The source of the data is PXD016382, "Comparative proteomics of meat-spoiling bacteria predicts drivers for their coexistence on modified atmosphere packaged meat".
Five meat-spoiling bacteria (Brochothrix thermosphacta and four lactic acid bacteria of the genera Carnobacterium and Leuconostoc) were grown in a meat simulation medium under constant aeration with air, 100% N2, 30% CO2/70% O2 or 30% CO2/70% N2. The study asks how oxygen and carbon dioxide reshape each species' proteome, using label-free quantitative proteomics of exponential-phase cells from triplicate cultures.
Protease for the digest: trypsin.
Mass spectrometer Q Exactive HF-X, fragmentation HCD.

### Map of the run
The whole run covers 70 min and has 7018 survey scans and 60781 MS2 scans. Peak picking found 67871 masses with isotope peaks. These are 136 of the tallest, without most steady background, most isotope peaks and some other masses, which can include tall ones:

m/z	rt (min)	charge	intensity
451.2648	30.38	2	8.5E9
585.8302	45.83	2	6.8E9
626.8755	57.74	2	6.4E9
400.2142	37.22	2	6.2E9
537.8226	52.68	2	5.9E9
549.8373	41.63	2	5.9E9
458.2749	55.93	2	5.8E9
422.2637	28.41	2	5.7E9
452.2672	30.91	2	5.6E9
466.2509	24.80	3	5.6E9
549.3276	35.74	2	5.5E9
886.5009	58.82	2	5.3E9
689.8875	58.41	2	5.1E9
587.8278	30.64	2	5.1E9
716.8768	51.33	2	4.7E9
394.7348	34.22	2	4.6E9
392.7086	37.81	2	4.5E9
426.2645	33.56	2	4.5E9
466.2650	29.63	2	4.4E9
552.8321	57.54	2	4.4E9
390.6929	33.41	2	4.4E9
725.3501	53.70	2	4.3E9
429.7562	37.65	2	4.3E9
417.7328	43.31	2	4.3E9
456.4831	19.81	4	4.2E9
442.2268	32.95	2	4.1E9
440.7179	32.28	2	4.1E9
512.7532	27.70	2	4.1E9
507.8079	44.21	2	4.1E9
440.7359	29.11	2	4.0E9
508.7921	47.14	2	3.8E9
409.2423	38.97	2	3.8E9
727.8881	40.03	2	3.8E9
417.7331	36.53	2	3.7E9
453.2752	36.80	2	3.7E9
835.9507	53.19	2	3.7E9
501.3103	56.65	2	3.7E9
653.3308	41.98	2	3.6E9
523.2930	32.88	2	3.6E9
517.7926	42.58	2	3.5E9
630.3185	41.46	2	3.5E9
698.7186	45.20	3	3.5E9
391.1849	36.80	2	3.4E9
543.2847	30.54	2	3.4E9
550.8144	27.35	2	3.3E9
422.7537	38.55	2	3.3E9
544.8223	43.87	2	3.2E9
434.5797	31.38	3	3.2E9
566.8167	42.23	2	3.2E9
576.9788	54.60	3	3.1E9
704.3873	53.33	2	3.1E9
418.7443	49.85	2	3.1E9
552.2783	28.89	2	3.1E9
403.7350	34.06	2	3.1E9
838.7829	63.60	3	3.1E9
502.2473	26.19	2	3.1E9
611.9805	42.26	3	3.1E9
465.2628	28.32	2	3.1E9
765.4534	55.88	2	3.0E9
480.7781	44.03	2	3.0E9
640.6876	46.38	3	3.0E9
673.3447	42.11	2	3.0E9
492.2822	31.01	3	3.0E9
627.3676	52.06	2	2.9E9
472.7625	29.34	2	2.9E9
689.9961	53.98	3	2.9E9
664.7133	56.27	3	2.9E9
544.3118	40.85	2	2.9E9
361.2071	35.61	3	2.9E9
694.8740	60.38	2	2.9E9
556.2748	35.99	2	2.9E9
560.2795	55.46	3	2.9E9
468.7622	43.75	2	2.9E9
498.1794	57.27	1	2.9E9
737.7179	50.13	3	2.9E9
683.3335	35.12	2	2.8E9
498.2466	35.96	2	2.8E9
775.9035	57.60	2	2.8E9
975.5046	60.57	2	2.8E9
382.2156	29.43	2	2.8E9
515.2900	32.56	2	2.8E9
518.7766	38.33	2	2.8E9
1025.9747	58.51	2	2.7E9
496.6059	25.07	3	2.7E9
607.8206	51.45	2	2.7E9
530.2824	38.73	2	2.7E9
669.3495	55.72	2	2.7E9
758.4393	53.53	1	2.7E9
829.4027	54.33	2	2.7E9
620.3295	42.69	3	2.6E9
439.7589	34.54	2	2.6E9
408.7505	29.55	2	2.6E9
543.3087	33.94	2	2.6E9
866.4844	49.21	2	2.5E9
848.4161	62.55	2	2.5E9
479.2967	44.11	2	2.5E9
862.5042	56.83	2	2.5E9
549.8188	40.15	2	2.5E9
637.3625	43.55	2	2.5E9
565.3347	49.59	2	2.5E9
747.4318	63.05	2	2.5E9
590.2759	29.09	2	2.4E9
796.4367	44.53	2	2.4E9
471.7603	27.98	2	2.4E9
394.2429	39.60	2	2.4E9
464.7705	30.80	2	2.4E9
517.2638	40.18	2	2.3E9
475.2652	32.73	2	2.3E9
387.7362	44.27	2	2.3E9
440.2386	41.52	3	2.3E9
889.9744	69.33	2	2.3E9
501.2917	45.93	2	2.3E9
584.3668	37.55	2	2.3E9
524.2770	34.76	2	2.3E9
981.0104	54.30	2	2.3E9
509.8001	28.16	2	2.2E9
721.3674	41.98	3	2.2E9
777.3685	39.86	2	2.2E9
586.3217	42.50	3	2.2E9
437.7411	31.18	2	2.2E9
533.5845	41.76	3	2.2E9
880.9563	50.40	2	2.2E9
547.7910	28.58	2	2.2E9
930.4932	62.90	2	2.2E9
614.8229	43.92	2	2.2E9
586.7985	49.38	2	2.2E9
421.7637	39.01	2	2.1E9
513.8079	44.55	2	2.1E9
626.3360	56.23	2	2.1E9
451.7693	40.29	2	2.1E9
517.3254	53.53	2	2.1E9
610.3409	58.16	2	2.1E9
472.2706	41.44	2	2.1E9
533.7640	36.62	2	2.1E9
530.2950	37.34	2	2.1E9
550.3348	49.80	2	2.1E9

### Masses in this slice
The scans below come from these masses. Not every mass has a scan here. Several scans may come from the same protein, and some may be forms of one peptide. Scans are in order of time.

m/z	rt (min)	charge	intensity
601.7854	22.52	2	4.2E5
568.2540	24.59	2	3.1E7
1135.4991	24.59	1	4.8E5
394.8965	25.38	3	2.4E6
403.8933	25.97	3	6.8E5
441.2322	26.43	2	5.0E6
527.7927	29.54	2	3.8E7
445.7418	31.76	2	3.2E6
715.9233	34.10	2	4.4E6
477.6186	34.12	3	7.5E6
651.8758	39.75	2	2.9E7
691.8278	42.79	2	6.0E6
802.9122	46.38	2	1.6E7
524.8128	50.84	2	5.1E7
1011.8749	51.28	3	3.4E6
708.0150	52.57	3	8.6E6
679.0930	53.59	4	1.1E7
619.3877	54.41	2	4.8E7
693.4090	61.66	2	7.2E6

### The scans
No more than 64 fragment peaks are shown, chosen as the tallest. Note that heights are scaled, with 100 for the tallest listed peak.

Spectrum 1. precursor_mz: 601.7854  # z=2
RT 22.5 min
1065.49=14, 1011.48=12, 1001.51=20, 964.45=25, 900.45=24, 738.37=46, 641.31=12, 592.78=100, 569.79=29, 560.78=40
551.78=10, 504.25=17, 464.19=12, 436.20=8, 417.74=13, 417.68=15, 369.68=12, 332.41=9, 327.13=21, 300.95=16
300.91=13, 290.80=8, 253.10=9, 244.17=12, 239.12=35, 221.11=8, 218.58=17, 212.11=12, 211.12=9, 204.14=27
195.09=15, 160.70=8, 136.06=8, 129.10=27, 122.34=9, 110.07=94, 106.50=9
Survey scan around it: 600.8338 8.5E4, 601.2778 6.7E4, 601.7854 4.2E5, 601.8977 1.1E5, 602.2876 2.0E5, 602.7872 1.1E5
Plausible peptides:
  HTTEEM(ox)PSVR - tentative
From: non-specific serine/threonine protein kinase (C122C_1909, A0ABM9UYV3), if the peptide is right
Annotated peaks:
- H immonium, 110.07
- a2, 211.12
- b2-H2O, 221.11
- b2, 239.12
- precursor-H2O^2, 592.78
- y8, 964.45
- y9, 1065.49

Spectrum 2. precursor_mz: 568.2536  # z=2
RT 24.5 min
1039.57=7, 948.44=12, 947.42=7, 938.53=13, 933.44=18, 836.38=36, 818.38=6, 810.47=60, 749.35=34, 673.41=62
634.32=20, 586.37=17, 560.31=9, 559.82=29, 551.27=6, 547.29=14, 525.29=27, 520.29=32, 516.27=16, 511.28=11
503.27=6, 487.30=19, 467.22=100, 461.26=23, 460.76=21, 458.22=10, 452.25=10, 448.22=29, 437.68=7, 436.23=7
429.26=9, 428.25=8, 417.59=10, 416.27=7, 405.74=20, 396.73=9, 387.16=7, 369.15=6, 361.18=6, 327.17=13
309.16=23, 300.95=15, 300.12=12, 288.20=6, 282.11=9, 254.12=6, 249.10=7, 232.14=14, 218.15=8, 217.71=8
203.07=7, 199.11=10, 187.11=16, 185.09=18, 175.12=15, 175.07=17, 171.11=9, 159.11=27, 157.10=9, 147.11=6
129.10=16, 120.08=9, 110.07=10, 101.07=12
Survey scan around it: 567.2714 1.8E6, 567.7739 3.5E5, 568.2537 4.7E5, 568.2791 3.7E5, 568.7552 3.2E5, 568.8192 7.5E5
Plausible peptides:
  DSPSDSVSEGR - confident
From: non-specific serine/threonine protein kinase (C122C_1909, A0ABM9UYV3)
Annotated peaks:
- a2, 175.07
- y1, 175.12
- b2, 203.07
- y2, 232.14
- b3-H2O, 282.11
- b3, 300.12
- y3, 361.18
- b4-H2O, 369.15
- b4, 387.16
- y4, 448.22
- y9-H2O^2, 458.22
- y9^2, 467.22
- y5, 547.29
- y6, 634.32
- y7, 749.35
- y8-H2O, 818.38
- y8, 836.38
- y9, 933.44

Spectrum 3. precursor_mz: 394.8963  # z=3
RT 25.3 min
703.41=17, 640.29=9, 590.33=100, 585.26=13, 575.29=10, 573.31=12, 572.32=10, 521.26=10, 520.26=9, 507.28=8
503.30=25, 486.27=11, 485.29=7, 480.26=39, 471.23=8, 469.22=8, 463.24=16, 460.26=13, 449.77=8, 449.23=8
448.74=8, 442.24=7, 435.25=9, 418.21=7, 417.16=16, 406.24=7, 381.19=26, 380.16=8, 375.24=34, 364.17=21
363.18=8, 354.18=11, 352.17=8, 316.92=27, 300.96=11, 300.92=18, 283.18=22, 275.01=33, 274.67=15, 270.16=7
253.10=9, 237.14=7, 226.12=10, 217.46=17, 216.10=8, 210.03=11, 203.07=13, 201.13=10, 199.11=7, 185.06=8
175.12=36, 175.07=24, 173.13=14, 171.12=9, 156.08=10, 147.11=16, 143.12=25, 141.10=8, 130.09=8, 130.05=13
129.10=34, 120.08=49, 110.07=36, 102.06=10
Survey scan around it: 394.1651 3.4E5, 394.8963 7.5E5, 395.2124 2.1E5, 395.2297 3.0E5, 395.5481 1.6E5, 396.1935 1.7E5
Plausible peptides:
  KDHVISQSIR - confident
From: non-specific serine/threonine protein kinase (C122C_1909, A0ABM9UYV3)
Annotated peaks:
- H immonium, 110.07
- y1, 175.12
- b2-H2O, 226.12
- int DHV, 352.17
- b3-H2O, 363.18
- b3-NH3, 364.17
- y3, 375.24
- b3, 381.19
- b4-NH3, 463.24
- b4, 480.26
- y4-H2O, 485.29
- y4-NH3, 486.27
- y4, 503.30
- y5-H2O, 572.32
- y5-NH3, 573.31
- y5, 590.33
- y6, 703.41

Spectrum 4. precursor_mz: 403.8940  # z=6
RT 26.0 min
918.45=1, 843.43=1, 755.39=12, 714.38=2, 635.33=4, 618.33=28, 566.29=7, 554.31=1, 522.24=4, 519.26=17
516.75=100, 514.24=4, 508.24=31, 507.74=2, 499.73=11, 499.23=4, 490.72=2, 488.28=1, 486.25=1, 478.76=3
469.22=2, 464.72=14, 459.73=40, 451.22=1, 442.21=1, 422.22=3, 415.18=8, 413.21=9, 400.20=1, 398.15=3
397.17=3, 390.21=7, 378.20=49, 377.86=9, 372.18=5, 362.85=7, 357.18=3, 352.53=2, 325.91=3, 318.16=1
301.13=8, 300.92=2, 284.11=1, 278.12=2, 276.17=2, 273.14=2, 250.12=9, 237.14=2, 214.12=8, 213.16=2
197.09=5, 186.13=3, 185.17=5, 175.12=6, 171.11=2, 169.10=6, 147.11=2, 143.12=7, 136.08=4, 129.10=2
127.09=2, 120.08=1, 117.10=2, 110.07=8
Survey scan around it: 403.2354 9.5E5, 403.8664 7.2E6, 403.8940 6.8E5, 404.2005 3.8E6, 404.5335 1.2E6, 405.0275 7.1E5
Plausible peptides: no reliable match

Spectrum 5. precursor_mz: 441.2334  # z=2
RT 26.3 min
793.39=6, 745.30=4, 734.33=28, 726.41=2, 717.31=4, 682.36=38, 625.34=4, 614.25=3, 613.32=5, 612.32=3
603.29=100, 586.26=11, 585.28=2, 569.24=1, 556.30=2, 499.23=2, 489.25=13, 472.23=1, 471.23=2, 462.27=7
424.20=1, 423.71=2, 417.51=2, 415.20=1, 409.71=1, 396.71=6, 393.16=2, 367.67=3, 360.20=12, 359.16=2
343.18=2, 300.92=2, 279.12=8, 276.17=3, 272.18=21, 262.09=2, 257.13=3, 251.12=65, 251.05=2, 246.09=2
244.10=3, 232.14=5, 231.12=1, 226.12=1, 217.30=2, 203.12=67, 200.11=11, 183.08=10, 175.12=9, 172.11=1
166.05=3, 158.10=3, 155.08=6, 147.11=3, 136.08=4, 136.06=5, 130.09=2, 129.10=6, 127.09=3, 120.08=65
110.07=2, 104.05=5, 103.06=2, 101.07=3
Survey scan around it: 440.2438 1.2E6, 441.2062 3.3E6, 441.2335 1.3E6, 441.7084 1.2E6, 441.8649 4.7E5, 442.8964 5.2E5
Plausible peptides:
  AQGYSVTR - confident
From: non-specific serine/threonine protein kinase (C122C_1909, A0ABM9UYV3)
Annotated peaks:
- Q immonium, 101.07
- Y immonium, 136.08
- y1-NH3, 158.10
- a2, 172.11
- y1, 175.12
- b2-NH3, 183.08
- b2, 200.11
- b3, 257.13
- y2, 276.17
- y7-H2O^2, 396.71
- y4, 462.27
- y5, 625.34
- y6, 682.36
- y7-NH3, 793.39
Another precursor seems to contribute: FMNEQGR, charge 2, m/z 441.21; its peaks: y2 232.14, b2 279.12, y3 360.20, b3 393.16, y4 489.25, y5 603.29, y6 734.33

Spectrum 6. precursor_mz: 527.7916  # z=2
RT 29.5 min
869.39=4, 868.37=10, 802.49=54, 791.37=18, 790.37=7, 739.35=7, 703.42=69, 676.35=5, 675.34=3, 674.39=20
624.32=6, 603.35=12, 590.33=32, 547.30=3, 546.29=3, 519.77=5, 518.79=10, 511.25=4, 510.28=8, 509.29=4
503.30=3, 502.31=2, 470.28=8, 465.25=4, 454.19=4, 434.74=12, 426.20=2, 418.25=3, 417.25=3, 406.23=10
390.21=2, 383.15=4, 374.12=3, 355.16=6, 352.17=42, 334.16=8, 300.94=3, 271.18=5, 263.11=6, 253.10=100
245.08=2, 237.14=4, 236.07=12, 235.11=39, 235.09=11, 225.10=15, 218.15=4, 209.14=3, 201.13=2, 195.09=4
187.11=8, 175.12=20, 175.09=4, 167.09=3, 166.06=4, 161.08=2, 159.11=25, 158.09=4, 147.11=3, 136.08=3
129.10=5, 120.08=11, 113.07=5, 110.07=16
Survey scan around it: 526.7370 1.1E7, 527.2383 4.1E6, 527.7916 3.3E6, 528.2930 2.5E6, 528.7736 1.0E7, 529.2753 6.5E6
Compared with scan 3, this peptide measures about 128.10 Da lighter. Recurring here: scan 3's y1, y4, y5 and y6. Moved by the same mass: scan 3's b3 to 253.10 (b2 here), b4 to 352.17 (b3 here).
Plausible peptides:
  DHVISQSIR - confident
From: non-specific serine/threonine protein kinase (C122C_1909, A0ABM9UYV3)
Annotated peaks:
- H immonium, 110.07
- y1-NH3, 158.09
- y1, 175.12
- int IS, 201.13
- int HV-CO, 209.14
- a2, 225.10
- b2-H2O, 235.09
- int HV, 237.14
- b2, 253.10
- y2-NH3, 271.18
- b3-H2O, 334.16
- b3, 352.17
- b4, 465.25
- y8^2, 470.28
- y4, 503.30
- precursor-H2O^2, 518.79
- y5, 590.33
- y6, 703.42
- y7, 802.49
Another precursor seems to contribute: GMGHATLVDR, charge 2, m/z 528.77; its peaks: b4 383.15, b5 454.19, y4 502.31, y5 603.35, y6 674.39

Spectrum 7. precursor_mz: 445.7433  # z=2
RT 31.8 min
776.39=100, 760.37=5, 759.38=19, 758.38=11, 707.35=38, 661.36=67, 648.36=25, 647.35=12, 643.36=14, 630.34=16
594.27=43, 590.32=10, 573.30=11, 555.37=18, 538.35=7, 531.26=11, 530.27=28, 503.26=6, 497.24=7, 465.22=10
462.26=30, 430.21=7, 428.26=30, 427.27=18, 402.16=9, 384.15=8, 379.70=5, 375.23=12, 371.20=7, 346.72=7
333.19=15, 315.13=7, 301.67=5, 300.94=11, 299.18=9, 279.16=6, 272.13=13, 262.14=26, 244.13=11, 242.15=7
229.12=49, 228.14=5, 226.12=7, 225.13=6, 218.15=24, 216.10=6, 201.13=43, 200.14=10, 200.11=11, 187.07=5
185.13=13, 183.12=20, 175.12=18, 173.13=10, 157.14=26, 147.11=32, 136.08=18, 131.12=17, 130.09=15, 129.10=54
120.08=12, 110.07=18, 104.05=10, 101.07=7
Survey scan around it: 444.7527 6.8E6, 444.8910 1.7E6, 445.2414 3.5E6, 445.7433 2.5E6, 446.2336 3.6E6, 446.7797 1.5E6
Plausible peptides:
  IDAQSLDK isolated at M+1 - confident
From: o-succinylbenzoate synthase (menC, A0AB35G0K3)
Annotated peaks:
- Q immonium, 101.07
- y1-H2O, 129.10
- y1-NH3, 130.09
- y1, 147.11
- a2, 201.13
- b2, 229.12
- y2-H2O, 244.13
- y2, 262.14
- int DAQ, 315.13
- y3, 375.23
- int DAQS, 402.16
- y4, 462.26
- b5-H2O, 497.24
- y5-NH3, 573.30
- y5, 590.32
- y6, 661.36
- y7-H2O, 758.38
- y7-H2O iso1, 759.38
- y7, 776.39

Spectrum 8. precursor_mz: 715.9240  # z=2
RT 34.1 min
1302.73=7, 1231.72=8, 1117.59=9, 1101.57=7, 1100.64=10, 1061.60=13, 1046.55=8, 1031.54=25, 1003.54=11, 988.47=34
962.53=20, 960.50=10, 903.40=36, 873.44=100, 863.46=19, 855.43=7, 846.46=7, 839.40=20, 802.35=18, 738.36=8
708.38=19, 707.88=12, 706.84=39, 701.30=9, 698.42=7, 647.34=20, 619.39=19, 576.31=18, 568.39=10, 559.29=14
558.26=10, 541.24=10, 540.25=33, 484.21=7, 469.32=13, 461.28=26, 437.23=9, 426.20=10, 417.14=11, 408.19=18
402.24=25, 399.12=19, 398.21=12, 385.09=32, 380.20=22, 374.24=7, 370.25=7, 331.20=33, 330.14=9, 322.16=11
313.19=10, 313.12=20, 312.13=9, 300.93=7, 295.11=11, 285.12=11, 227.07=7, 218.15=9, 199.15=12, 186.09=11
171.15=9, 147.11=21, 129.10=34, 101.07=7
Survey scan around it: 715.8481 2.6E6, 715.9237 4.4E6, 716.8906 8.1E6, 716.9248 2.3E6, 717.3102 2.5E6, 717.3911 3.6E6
Plausible peptides:
  KAGLVVGTVSSTPSK - fairly confident
From: non-specific serine/threonine protein kinase (C122C_1909, A0ABM9UYV3)
Annotated peaks:
- y1-H2O, 129.10
- y1, 147.11
- y3-H2O, 313.19
- y3, 331.20
- b4, 370.25
- b5, 469.32
- b6, 568.39
- y9, 863.46
- y10, 962.53
- y11, 1061.60
- b12, 1100.64
- y13, 1231.72
- y14, 1302.73
Another precursor seems to contribute: QGGSIDPEANSNLK, charge 2, m/z 715.36; its peaks: b2 186.09, b4 330.14, y3 374.24, y4 461.28, b6 558.26

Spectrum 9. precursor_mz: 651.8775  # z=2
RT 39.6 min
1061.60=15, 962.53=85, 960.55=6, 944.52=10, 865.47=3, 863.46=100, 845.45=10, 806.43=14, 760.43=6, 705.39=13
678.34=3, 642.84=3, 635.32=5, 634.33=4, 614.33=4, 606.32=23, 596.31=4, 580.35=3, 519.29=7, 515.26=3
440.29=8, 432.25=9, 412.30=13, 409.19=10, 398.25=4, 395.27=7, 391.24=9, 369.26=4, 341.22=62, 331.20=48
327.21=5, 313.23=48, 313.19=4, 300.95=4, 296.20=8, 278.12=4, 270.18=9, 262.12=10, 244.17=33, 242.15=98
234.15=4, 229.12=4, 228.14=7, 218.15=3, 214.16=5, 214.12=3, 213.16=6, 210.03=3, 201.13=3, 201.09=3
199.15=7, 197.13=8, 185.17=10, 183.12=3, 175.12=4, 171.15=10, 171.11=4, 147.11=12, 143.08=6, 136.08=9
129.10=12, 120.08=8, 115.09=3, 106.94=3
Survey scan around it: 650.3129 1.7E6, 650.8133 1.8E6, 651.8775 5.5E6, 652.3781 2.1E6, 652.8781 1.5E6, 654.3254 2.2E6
Compared with scan 8, this peptide measures about 128.09 Da lighter. Shared peaks include that scan's y1, y3, y9, y10 and y11. Moved by the same mass: that scan's b4 to 242.15 (b3 here), b5 to 341.22 (b4 here), b6 to 440.29 (b5 here).
Plausible peptides:
  AGLVVGTVSSTPSK - confident
From: non-specific serine/threonine protein kinase (C122C_1909, A0ABM9UYV3)
Annotated peaks:
- y1-H2O, 129.10
- y1, 147.11
- int GL, 171.11
- int VV-CO, 171.15
- int TV-H2O, 183.12
- int LV-CO, 185.17
- int VV, 199.15
- int TV, 201.13
- int LV, 213.16
- a3, 214.16
- y2, 234.15
- b3, 242.15
- int GLV, 270.18
- y3-H2O, 313.19
- a4, 313.23
- y3, 331.20
- b4, 341.22
- int GLVV, 369.26
- a5, 412.30
- y4, 432.25
- b5, 440.29
- y5, 519.29
- b7-H2O, 580.35
- y6, 606.32
- y7, 705.39
- y8, 806.43
- y9-H2O, 845.45
- y9, 863.46
- y10-H2O, 944.52
- y10, 962.53
- y11, 1061.60

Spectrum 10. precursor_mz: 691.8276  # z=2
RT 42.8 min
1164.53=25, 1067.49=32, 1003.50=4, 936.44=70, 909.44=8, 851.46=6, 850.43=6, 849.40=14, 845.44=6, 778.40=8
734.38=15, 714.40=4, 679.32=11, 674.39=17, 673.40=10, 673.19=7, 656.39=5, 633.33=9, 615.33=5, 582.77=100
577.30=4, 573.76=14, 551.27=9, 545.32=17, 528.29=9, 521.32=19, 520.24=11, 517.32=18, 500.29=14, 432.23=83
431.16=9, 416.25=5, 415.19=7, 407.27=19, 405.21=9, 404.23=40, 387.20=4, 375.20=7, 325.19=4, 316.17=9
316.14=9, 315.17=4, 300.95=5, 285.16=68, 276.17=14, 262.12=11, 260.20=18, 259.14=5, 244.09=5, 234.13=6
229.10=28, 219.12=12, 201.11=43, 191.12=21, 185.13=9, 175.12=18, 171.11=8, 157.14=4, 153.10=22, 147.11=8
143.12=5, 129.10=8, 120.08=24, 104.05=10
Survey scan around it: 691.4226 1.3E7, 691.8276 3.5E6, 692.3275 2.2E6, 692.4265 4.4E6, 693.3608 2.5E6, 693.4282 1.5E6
Plausible peptides:
  FAPMSDTIDETR - confident
From: non-specific serine/threonine protein kinase (C122C_1909, A0ABM9UYV3)
Annotated peaks:
- M immonium, 104.05
- F immonium, 120.08
- y1, 175.12
- a2, 191.12
- int PM-CO, 201.11
- b2, 219.12
- int PM, 229.10
- y2-NH3, 259.14
- y2, 276.17
- int PMS, 316.14
- b3, 316.17
- y3-H2O, 387.20
- y3, 405.21
- int PMSD, 431.16
- y4, 520.24
- y10-H2O^2, 573.76
- y10^2, 582.77
- y5, 633.33
- y6, 734.38
- y7, 849.40
- y8, 936.44
- y9, 1067.49
- y10, 1164.53

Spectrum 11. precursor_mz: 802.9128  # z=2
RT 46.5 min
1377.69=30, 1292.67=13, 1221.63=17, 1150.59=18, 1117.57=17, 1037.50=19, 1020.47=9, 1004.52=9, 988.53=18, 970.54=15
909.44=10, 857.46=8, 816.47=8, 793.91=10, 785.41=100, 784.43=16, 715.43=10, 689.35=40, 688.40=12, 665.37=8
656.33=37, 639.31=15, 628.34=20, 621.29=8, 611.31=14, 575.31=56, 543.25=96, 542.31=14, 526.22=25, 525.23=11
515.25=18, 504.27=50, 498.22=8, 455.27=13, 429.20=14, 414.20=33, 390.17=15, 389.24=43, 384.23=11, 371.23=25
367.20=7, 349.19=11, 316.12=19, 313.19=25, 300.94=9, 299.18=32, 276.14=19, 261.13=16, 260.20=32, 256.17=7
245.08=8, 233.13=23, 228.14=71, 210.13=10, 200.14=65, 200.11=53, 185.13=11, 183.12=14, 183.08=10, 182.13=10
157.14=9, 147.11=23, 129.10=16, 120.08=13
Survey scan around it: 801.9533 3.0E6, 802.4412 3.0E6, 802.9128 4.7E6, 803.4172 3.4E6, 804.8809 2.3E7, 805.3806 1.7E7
Plausible peptides:
  QVPYEGDTPVAVAMK - confident
From: non-specific serine/threonine protein kinase (C122C_1909, A0ABM9UYV3)
Annotated peaks:
- y1-H2O, 129.10
- y1, 147.11
- a2, 200.14
- b2-H2O, 210.13
- b2, 228.14
- y2-NH3, 261.13
- y3, 349.19
- int PYE, 390.17
- y13^2, 689.35
- y7, 715.43
- precursor-H2O^2, 793.91
- y8, 816.47
- y10, 988.53
- y11, 1117.57
- y13, 1377.69

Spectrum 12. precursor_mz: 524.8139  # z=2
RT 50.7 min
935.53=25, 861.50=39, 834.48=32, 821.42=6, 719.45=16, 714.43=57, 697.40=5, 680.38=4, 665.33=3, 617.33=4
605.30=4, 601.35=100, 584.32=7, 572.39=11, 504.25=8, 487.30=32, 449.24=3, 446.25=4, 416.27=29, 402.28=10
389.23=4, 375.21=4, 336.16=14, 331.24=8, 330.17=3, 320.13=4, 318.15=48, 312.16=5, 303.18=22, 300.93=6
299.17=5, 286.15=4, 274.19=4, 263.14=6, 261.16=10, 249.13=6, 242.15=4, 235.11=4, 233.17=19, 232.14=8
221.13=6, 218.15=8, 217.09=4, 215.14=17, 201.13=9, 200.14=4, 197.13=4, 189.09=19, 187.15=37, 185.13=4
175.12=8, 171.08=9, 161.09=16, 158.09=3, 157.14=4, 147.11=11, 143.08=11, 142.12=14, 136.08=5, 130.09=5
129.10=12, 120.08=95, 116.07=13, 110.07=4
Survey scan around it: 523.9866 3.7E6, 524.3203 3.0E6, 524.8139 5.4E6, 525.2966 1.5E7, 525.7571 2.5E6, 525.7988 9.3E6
Plausible peptides:
  ITDFGIAIAK - confident
From: non-specific serine/threonine protein kinase (C122C_1909, A0ABM9UYV3)
Annotated peaks:
- F immonium, 120.08
- y1-H2O, 129.10
- y1-NH3, 130.09
- y1, 147.11
- a2, 187.15
- b2-H2O, 197.13
- y2-H2O, 200.14
- y2-NH3, 201.13
- b2, 215.14
- y2, 218.15
- int GIA, 242.15
- b3-H2O, 312.16
- int DFG, 320.13
- b3, 330.17
- y3, 331.24
- int FGIA, 389.23
- y4, 402.28
- y6, 572.39
- y7, 719.45
- y8, 834.48
- y9, 935.53
Another precursor seems to contribute: STFLNAIAGR, charge 2, m/z 525.30; its peaks: y1 175.12, b2 189.09, y2 232.14, y3 303.18, b3 336.16, y4 416.27, b4 449.24, y5 487.30, y6 601.35, y7 714.43, y8 861.50

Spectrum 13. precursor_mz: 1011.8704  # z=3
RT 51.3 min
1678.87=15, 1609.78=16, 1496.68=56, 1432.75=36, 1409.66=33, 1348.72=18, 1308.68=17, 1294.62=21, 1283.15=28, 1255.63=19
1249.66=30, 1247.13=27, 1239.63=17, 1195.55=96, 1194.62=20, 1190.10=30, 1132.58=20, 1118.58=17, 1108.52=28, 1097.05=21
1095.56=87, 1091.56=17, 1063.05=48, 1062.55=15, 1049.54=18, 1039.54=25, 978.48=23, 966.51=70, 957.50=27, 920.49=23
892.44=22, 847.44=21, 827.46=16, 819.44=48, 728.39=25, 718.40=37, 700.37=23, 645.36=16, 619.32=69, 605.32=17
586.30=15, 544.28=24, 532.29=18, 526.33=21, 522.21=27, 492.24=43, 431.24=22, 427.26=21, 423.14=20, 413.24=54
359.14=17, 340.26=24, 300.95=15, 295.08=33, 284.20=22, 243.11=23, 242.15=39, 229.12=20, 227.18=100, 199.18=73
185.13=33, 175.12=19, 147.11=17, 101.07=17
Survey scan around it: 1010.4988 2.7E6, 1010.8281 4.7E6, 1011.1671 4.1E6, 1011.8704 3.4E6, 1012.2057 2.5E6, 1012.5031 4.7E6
Plausible peptides:
  IILQSVDAN(deam)GKVDPTATNVEFTVSTGAQR isolated at M+1 - fairly confident
From: non-specific serine/threonine protein kinase (C122C_1909, A0ABM9UYV3)
Annotated peaks:
- Q immonium, 101.07
- y1, 175.12
- a2, 199.18
- b2, 227.18
- b3, 340.26
- y4, 431.24
- y5, 532.29
- y6, 619.32
- y7-H2O, 700.37
- y7, 718.40
- y8, 819.44
- y9, 966.51
- y20^2, 1039.54
- y10, 1095.56
- y21^2, 1097.05
- y22^2, 1132.58
- y23^2, 1190.10
- y11, 1194.62
- y24^2, 1239.63
- y25^2, 1283.15
- y12, 1308.68
- y16, 1678.87

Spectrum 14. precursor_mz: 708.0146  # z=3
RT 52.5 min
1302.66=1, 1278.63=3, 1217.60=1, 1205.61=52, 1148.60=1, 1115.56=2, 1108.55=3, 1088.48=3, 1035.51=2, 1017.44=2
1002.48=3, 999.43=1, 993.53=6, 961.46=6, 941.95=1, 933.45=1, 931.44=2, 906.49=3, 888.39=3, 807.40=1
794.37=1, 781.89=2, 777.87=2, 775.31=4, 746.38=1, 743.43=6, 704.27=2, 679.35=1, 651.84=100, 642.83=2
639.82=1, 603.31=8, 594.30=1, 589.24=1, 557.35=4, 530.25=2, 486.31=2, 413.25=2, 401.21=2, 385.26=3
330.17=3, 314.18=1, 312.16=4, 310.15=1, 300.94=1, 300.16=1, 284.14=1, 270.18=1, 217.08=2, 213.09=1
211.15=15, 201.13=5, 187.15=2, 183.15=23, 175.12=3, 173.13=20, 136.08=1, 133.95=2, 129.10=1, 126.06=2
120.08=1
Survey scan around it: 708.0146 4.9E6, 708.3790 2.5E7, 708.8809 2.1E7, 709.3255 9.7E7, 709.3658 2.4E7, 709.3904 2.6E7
Plausible peptides:
  SLGGGGMANVYLAHDEFLDR - fairly confident
From: non-specific serine/threonine protein kinase (C122C_1909, A0ABM9UYV3)
Annotated peaks:
- F immonium, 120.08
- Y immonium, 136.08
- a2, 173.13
- y1, 175.12
- b2, 201.13
- y10^2, 639.82
- y5, 679.35
- y12^2, 746.38
- b16-H2O^2, 777.87
- y13^2, 781.89
- y6, 794.37
- y7, 931.44
- y18^2, 961.46
- y8, 1002.48
- y9, 1115.56
- y10, 1278.63
Another precursor seems to contribute: LPPDSYWATPLR, charge 2, m/z 708.38; its peaks: b2 211.15, y3 385.26, y4 486.31, y5 557.35, y6 743.43, y7 906.49, y8 993.53, y9 1108.55, y10 1205.61, y11 1302.66

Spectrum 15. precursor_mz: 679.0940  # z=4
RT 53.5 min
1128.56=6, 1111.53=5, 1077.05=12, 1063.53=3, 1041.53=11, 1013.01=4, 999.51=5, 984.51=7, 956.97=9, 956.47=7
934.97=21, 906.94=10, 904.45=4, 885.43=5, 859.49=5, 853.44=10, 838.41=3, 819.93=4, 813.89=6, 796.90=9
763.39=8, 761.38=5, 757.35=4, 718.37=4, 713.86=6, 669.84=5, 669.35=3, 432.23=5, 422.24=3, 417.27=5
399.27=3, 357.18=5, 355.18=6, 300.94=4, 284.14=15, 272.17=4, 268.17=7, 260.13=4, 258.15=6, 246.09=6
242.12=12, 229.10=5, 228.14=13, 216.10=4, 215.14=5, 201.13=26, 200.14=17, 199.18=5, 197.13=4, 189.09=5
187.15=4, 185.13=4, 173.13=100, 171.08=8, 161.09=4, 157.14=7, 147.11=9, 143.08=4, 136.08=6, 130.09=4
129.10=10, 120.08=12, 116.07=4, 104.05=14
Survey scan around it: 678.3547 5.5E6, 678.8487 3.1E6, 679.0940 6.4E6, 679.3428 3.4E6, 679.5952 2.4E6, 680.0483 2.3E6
Plausible peptides:
  SLGGGGMANVYLAHDEFLDRDVTFK isolated at M+1 - fairly confident
From: non-specific serine/threonine protein kinase (C122C_1909, A0ABM9UYV3)
Annotated peaks:
- M immonium, 104.05
- F immonium, 120.08
- y1-H2O, 129.10
- y1-NH3, 130.09
- Y immonium, 136.08
- y1, 147.11
- int LA-CO, 157.14
- a2, 173.13
- int LA, 185.13
- b2, 201.13
- int LGG, 228.14
- int GGGG, 229.10
- int GGM, 246.09
- b3, 258.15
- y18^3, 718.37
- y12^2, 761.38
- y13^2, 796.90
- y14^2, 853.44
- y15^2, 934.97
- y16^2, 984.51
- y17^2, 1041.53
- y18^2, 1077.05

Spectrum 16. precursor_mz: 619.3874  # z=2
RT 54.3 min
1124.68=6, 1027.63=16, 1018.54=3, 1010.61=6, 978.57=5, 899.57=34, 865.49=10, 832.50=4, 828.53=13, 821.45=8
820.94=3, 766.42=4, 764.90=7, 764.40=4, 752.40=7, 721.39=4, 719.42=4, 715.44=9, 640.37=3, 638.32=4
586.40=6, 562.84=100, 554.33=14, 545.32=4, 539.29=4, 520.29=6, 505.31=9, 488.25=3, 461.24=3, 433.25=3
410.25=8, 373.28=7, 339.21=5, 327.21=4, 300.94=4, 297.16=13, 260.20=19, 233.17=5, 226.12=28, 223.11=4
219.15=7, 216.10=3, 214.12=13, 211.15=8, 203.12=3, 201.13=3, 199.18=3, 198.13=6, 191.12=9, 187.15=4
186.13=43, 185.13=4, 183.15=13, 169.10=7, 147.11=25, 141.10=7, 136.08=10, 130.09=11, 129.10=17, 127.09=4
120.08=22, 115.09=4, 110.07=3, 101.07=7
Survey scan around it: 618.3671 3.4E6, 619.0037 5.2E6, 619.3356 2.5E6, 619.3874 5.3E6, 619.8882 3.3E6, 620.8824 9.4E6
Plausible peptides:
  IPQALENVILK - confident
From: non-specific serine/threonine protein kinase (C122C_1909, A0ABM9UYV3)
Annotated peaks:
- Q immonium, 101.07
- y1-H2O, 129.10
- y1-NH3, 130.09
- y1, 147.11
- a2, 183.15
- int AL, 185.13
- int NV-CO, 186.13
- int PQ-CO, 198.13
- b2, 211.15
- int NV, 214.12
- int PQ, 226.12
- y2, 260.20
- int PQA, 297.16
- int NVI, 327.21
- b3, 339.21
- y3, 373.28
- b4, 410.25
- int PQALE, 539.29
- y10-NH3^2, 554.33
- y10^2, 562.84
- y5, 586.40
- y6, 715.44
- b7, 766.42
- y7, 828.53
- b8, 865.49
- y8, 899.57
- b9, 978.57
- y9-NH3, 1010.61
- y9, 1027.63
- y10, 1124.68

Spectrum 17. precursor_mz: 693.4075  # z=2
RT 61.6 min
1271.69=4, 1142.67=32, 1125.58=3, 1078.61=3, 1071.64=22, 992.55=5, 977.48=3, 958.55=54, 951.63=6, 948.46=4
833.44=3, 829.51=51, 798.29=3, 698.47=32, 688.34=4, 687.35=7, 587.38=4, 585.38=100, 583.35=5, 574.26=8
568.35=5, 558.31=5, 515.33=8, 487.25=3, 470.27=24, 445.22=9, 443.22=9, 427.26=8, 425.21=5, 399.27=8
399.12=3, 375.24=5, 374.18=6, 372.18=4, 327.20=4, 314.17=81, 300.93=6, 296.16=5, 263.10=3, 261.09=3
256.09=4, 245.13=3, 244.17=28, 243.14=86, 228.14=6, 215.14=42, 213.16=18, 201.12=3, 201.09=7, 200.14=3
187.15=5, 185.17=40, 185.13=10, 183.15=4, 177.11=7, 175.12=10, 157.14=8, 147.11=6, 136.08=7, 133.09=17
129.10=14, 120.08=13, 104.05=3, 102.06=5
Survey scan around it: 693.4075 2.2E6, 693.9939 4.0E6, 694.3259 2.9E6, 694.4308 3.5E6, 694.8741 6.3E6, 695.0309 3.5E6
Plausible peptides:
  IEALEMIPISLR isolated at M+1 - confident
From: a variant or close relative of o-succinylbenzoate synthase (menC, A0AB35G0K3)
Annotated peaks:
- E immonium, 102.06
- M immonium, 104.05
- int AL-CO, 157.14
- y1, 175.12
- int AL, 185.13
- int EA, 201.09
- int IS, 201.12
- a2, 215.14
- b2, 243.14
- int MI, 245.13
- b3-H2O, 296.16
- b3, 314.17
- int LEM, 374.18
- y3, 375.24
- a4, 399.27
- b4, 427.26
- int EALE, 443.22
- int ALEM, 445.22
- y5-NH3, 568.35
- y5, 585.38
- b6, 687.35
- y6, 698.47
- y7, 829.51
- y8, 958.55
- y9, 1071.64
- y10, 1142.67

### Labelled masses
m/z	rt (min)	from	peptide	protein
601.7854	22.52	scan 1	HTTEEM(ox)PSVR (uncertain)	non-specific serine/threonine protein kinase (A0ABM9UYV3), if the peptide is right
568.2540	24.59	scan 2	DSPSDSVSEGR	non-specific serine/threonine protein kinase (A0ABM9UYV3)
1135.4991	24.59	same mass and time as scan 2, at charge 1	DSPSDSVSEGR	non-specific serine/threonine protein kinase (A0ABM9UYV3)
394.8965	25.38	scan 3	KDHVISQSIR	non-specific serine/threonine protein kinase (A0ABM9UYV3)
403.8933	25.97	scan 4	no label	-
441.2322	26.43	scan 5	AQGYSVTR	non-specific serine/threonine protein kinase (A0ABM9UYV3)
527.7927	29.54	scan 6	DHVISQSIR	non-specific serine/threonine protein kinase (A0ABM9UYV3)
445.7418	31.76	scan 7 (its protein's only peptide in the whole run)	IDAQSLDK isolated at M+1	menC (rests on one peptide)
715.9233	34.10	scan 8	KAGLVVGTVSSTPSK	non-specific serine/threonine protein kinase (A0ABM9UYV3)
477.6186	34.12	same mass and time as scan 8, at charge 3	KAGLVVGTVSSTPSK	non-specific serine/threonine protein kinase (A0ABM9UYV3)
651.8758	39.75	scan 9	AGLVVGTVSSTPSK	non-specific serine/threonine protein kinase (A0ABM9UYV3)
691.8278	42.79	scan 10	FAPMSDTIDETR	non-specific serine/threonine protein kinase (A0ABM9UYV3)
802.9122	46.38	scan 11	QVPYEGDTPVAVAMK	non-specific serine/threonine protein kinase (A0ABM9UYV3)
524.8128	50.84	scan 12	ITDFGIAIAK	non-specific serine/threonine protein kinase (A0ABM9UYV3)
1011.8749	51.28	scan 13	IILQSVDAN(deam)GKVDPTATNVEFTVSTGAQR isolated at M+1	non-specific serine/threonine protein kinase (A0ABM9UYV3)
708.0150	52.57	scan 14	SLGGGGMANVYLAHDEFLDR	non-specific serine/threonine protein kinase (A0ABM9UYV3)
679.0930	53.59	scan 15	SLGGGGMANVYLAHDEFLDRDVTFK isolated at M+1	non-specific serine/threonine protein kinase (A0ABM9UYV3)
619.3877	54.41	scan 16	IPQALENVILK	non-specific serine/threonine protein kinase (A0ABM9UYV3)
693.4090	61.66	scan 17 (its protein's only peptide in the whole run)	IEALEMIPISLR isolated at M+1	a variant or close relative of menC (rests on one peptide)

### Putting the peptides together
- Scans 2, 3, 5, 6, 8, 9, 10, 11, 12, 13, 14, 15 and 16: 13 peptides of non-specific serine/threonine protein kinase (C122C_1909, A0ABM9UYV3). These scans cover residues 16-40, 150-159, 207-221, 237-247, 281-292, 412-426, 480-487, 489-528 and 566-575 of its 636 residues. Scan 1 may belong here too.
- Scans 7 and 17: 2 peptides of o-succinylbenzoate synthase (menC, A0AB35G0K3) or of its close relatives.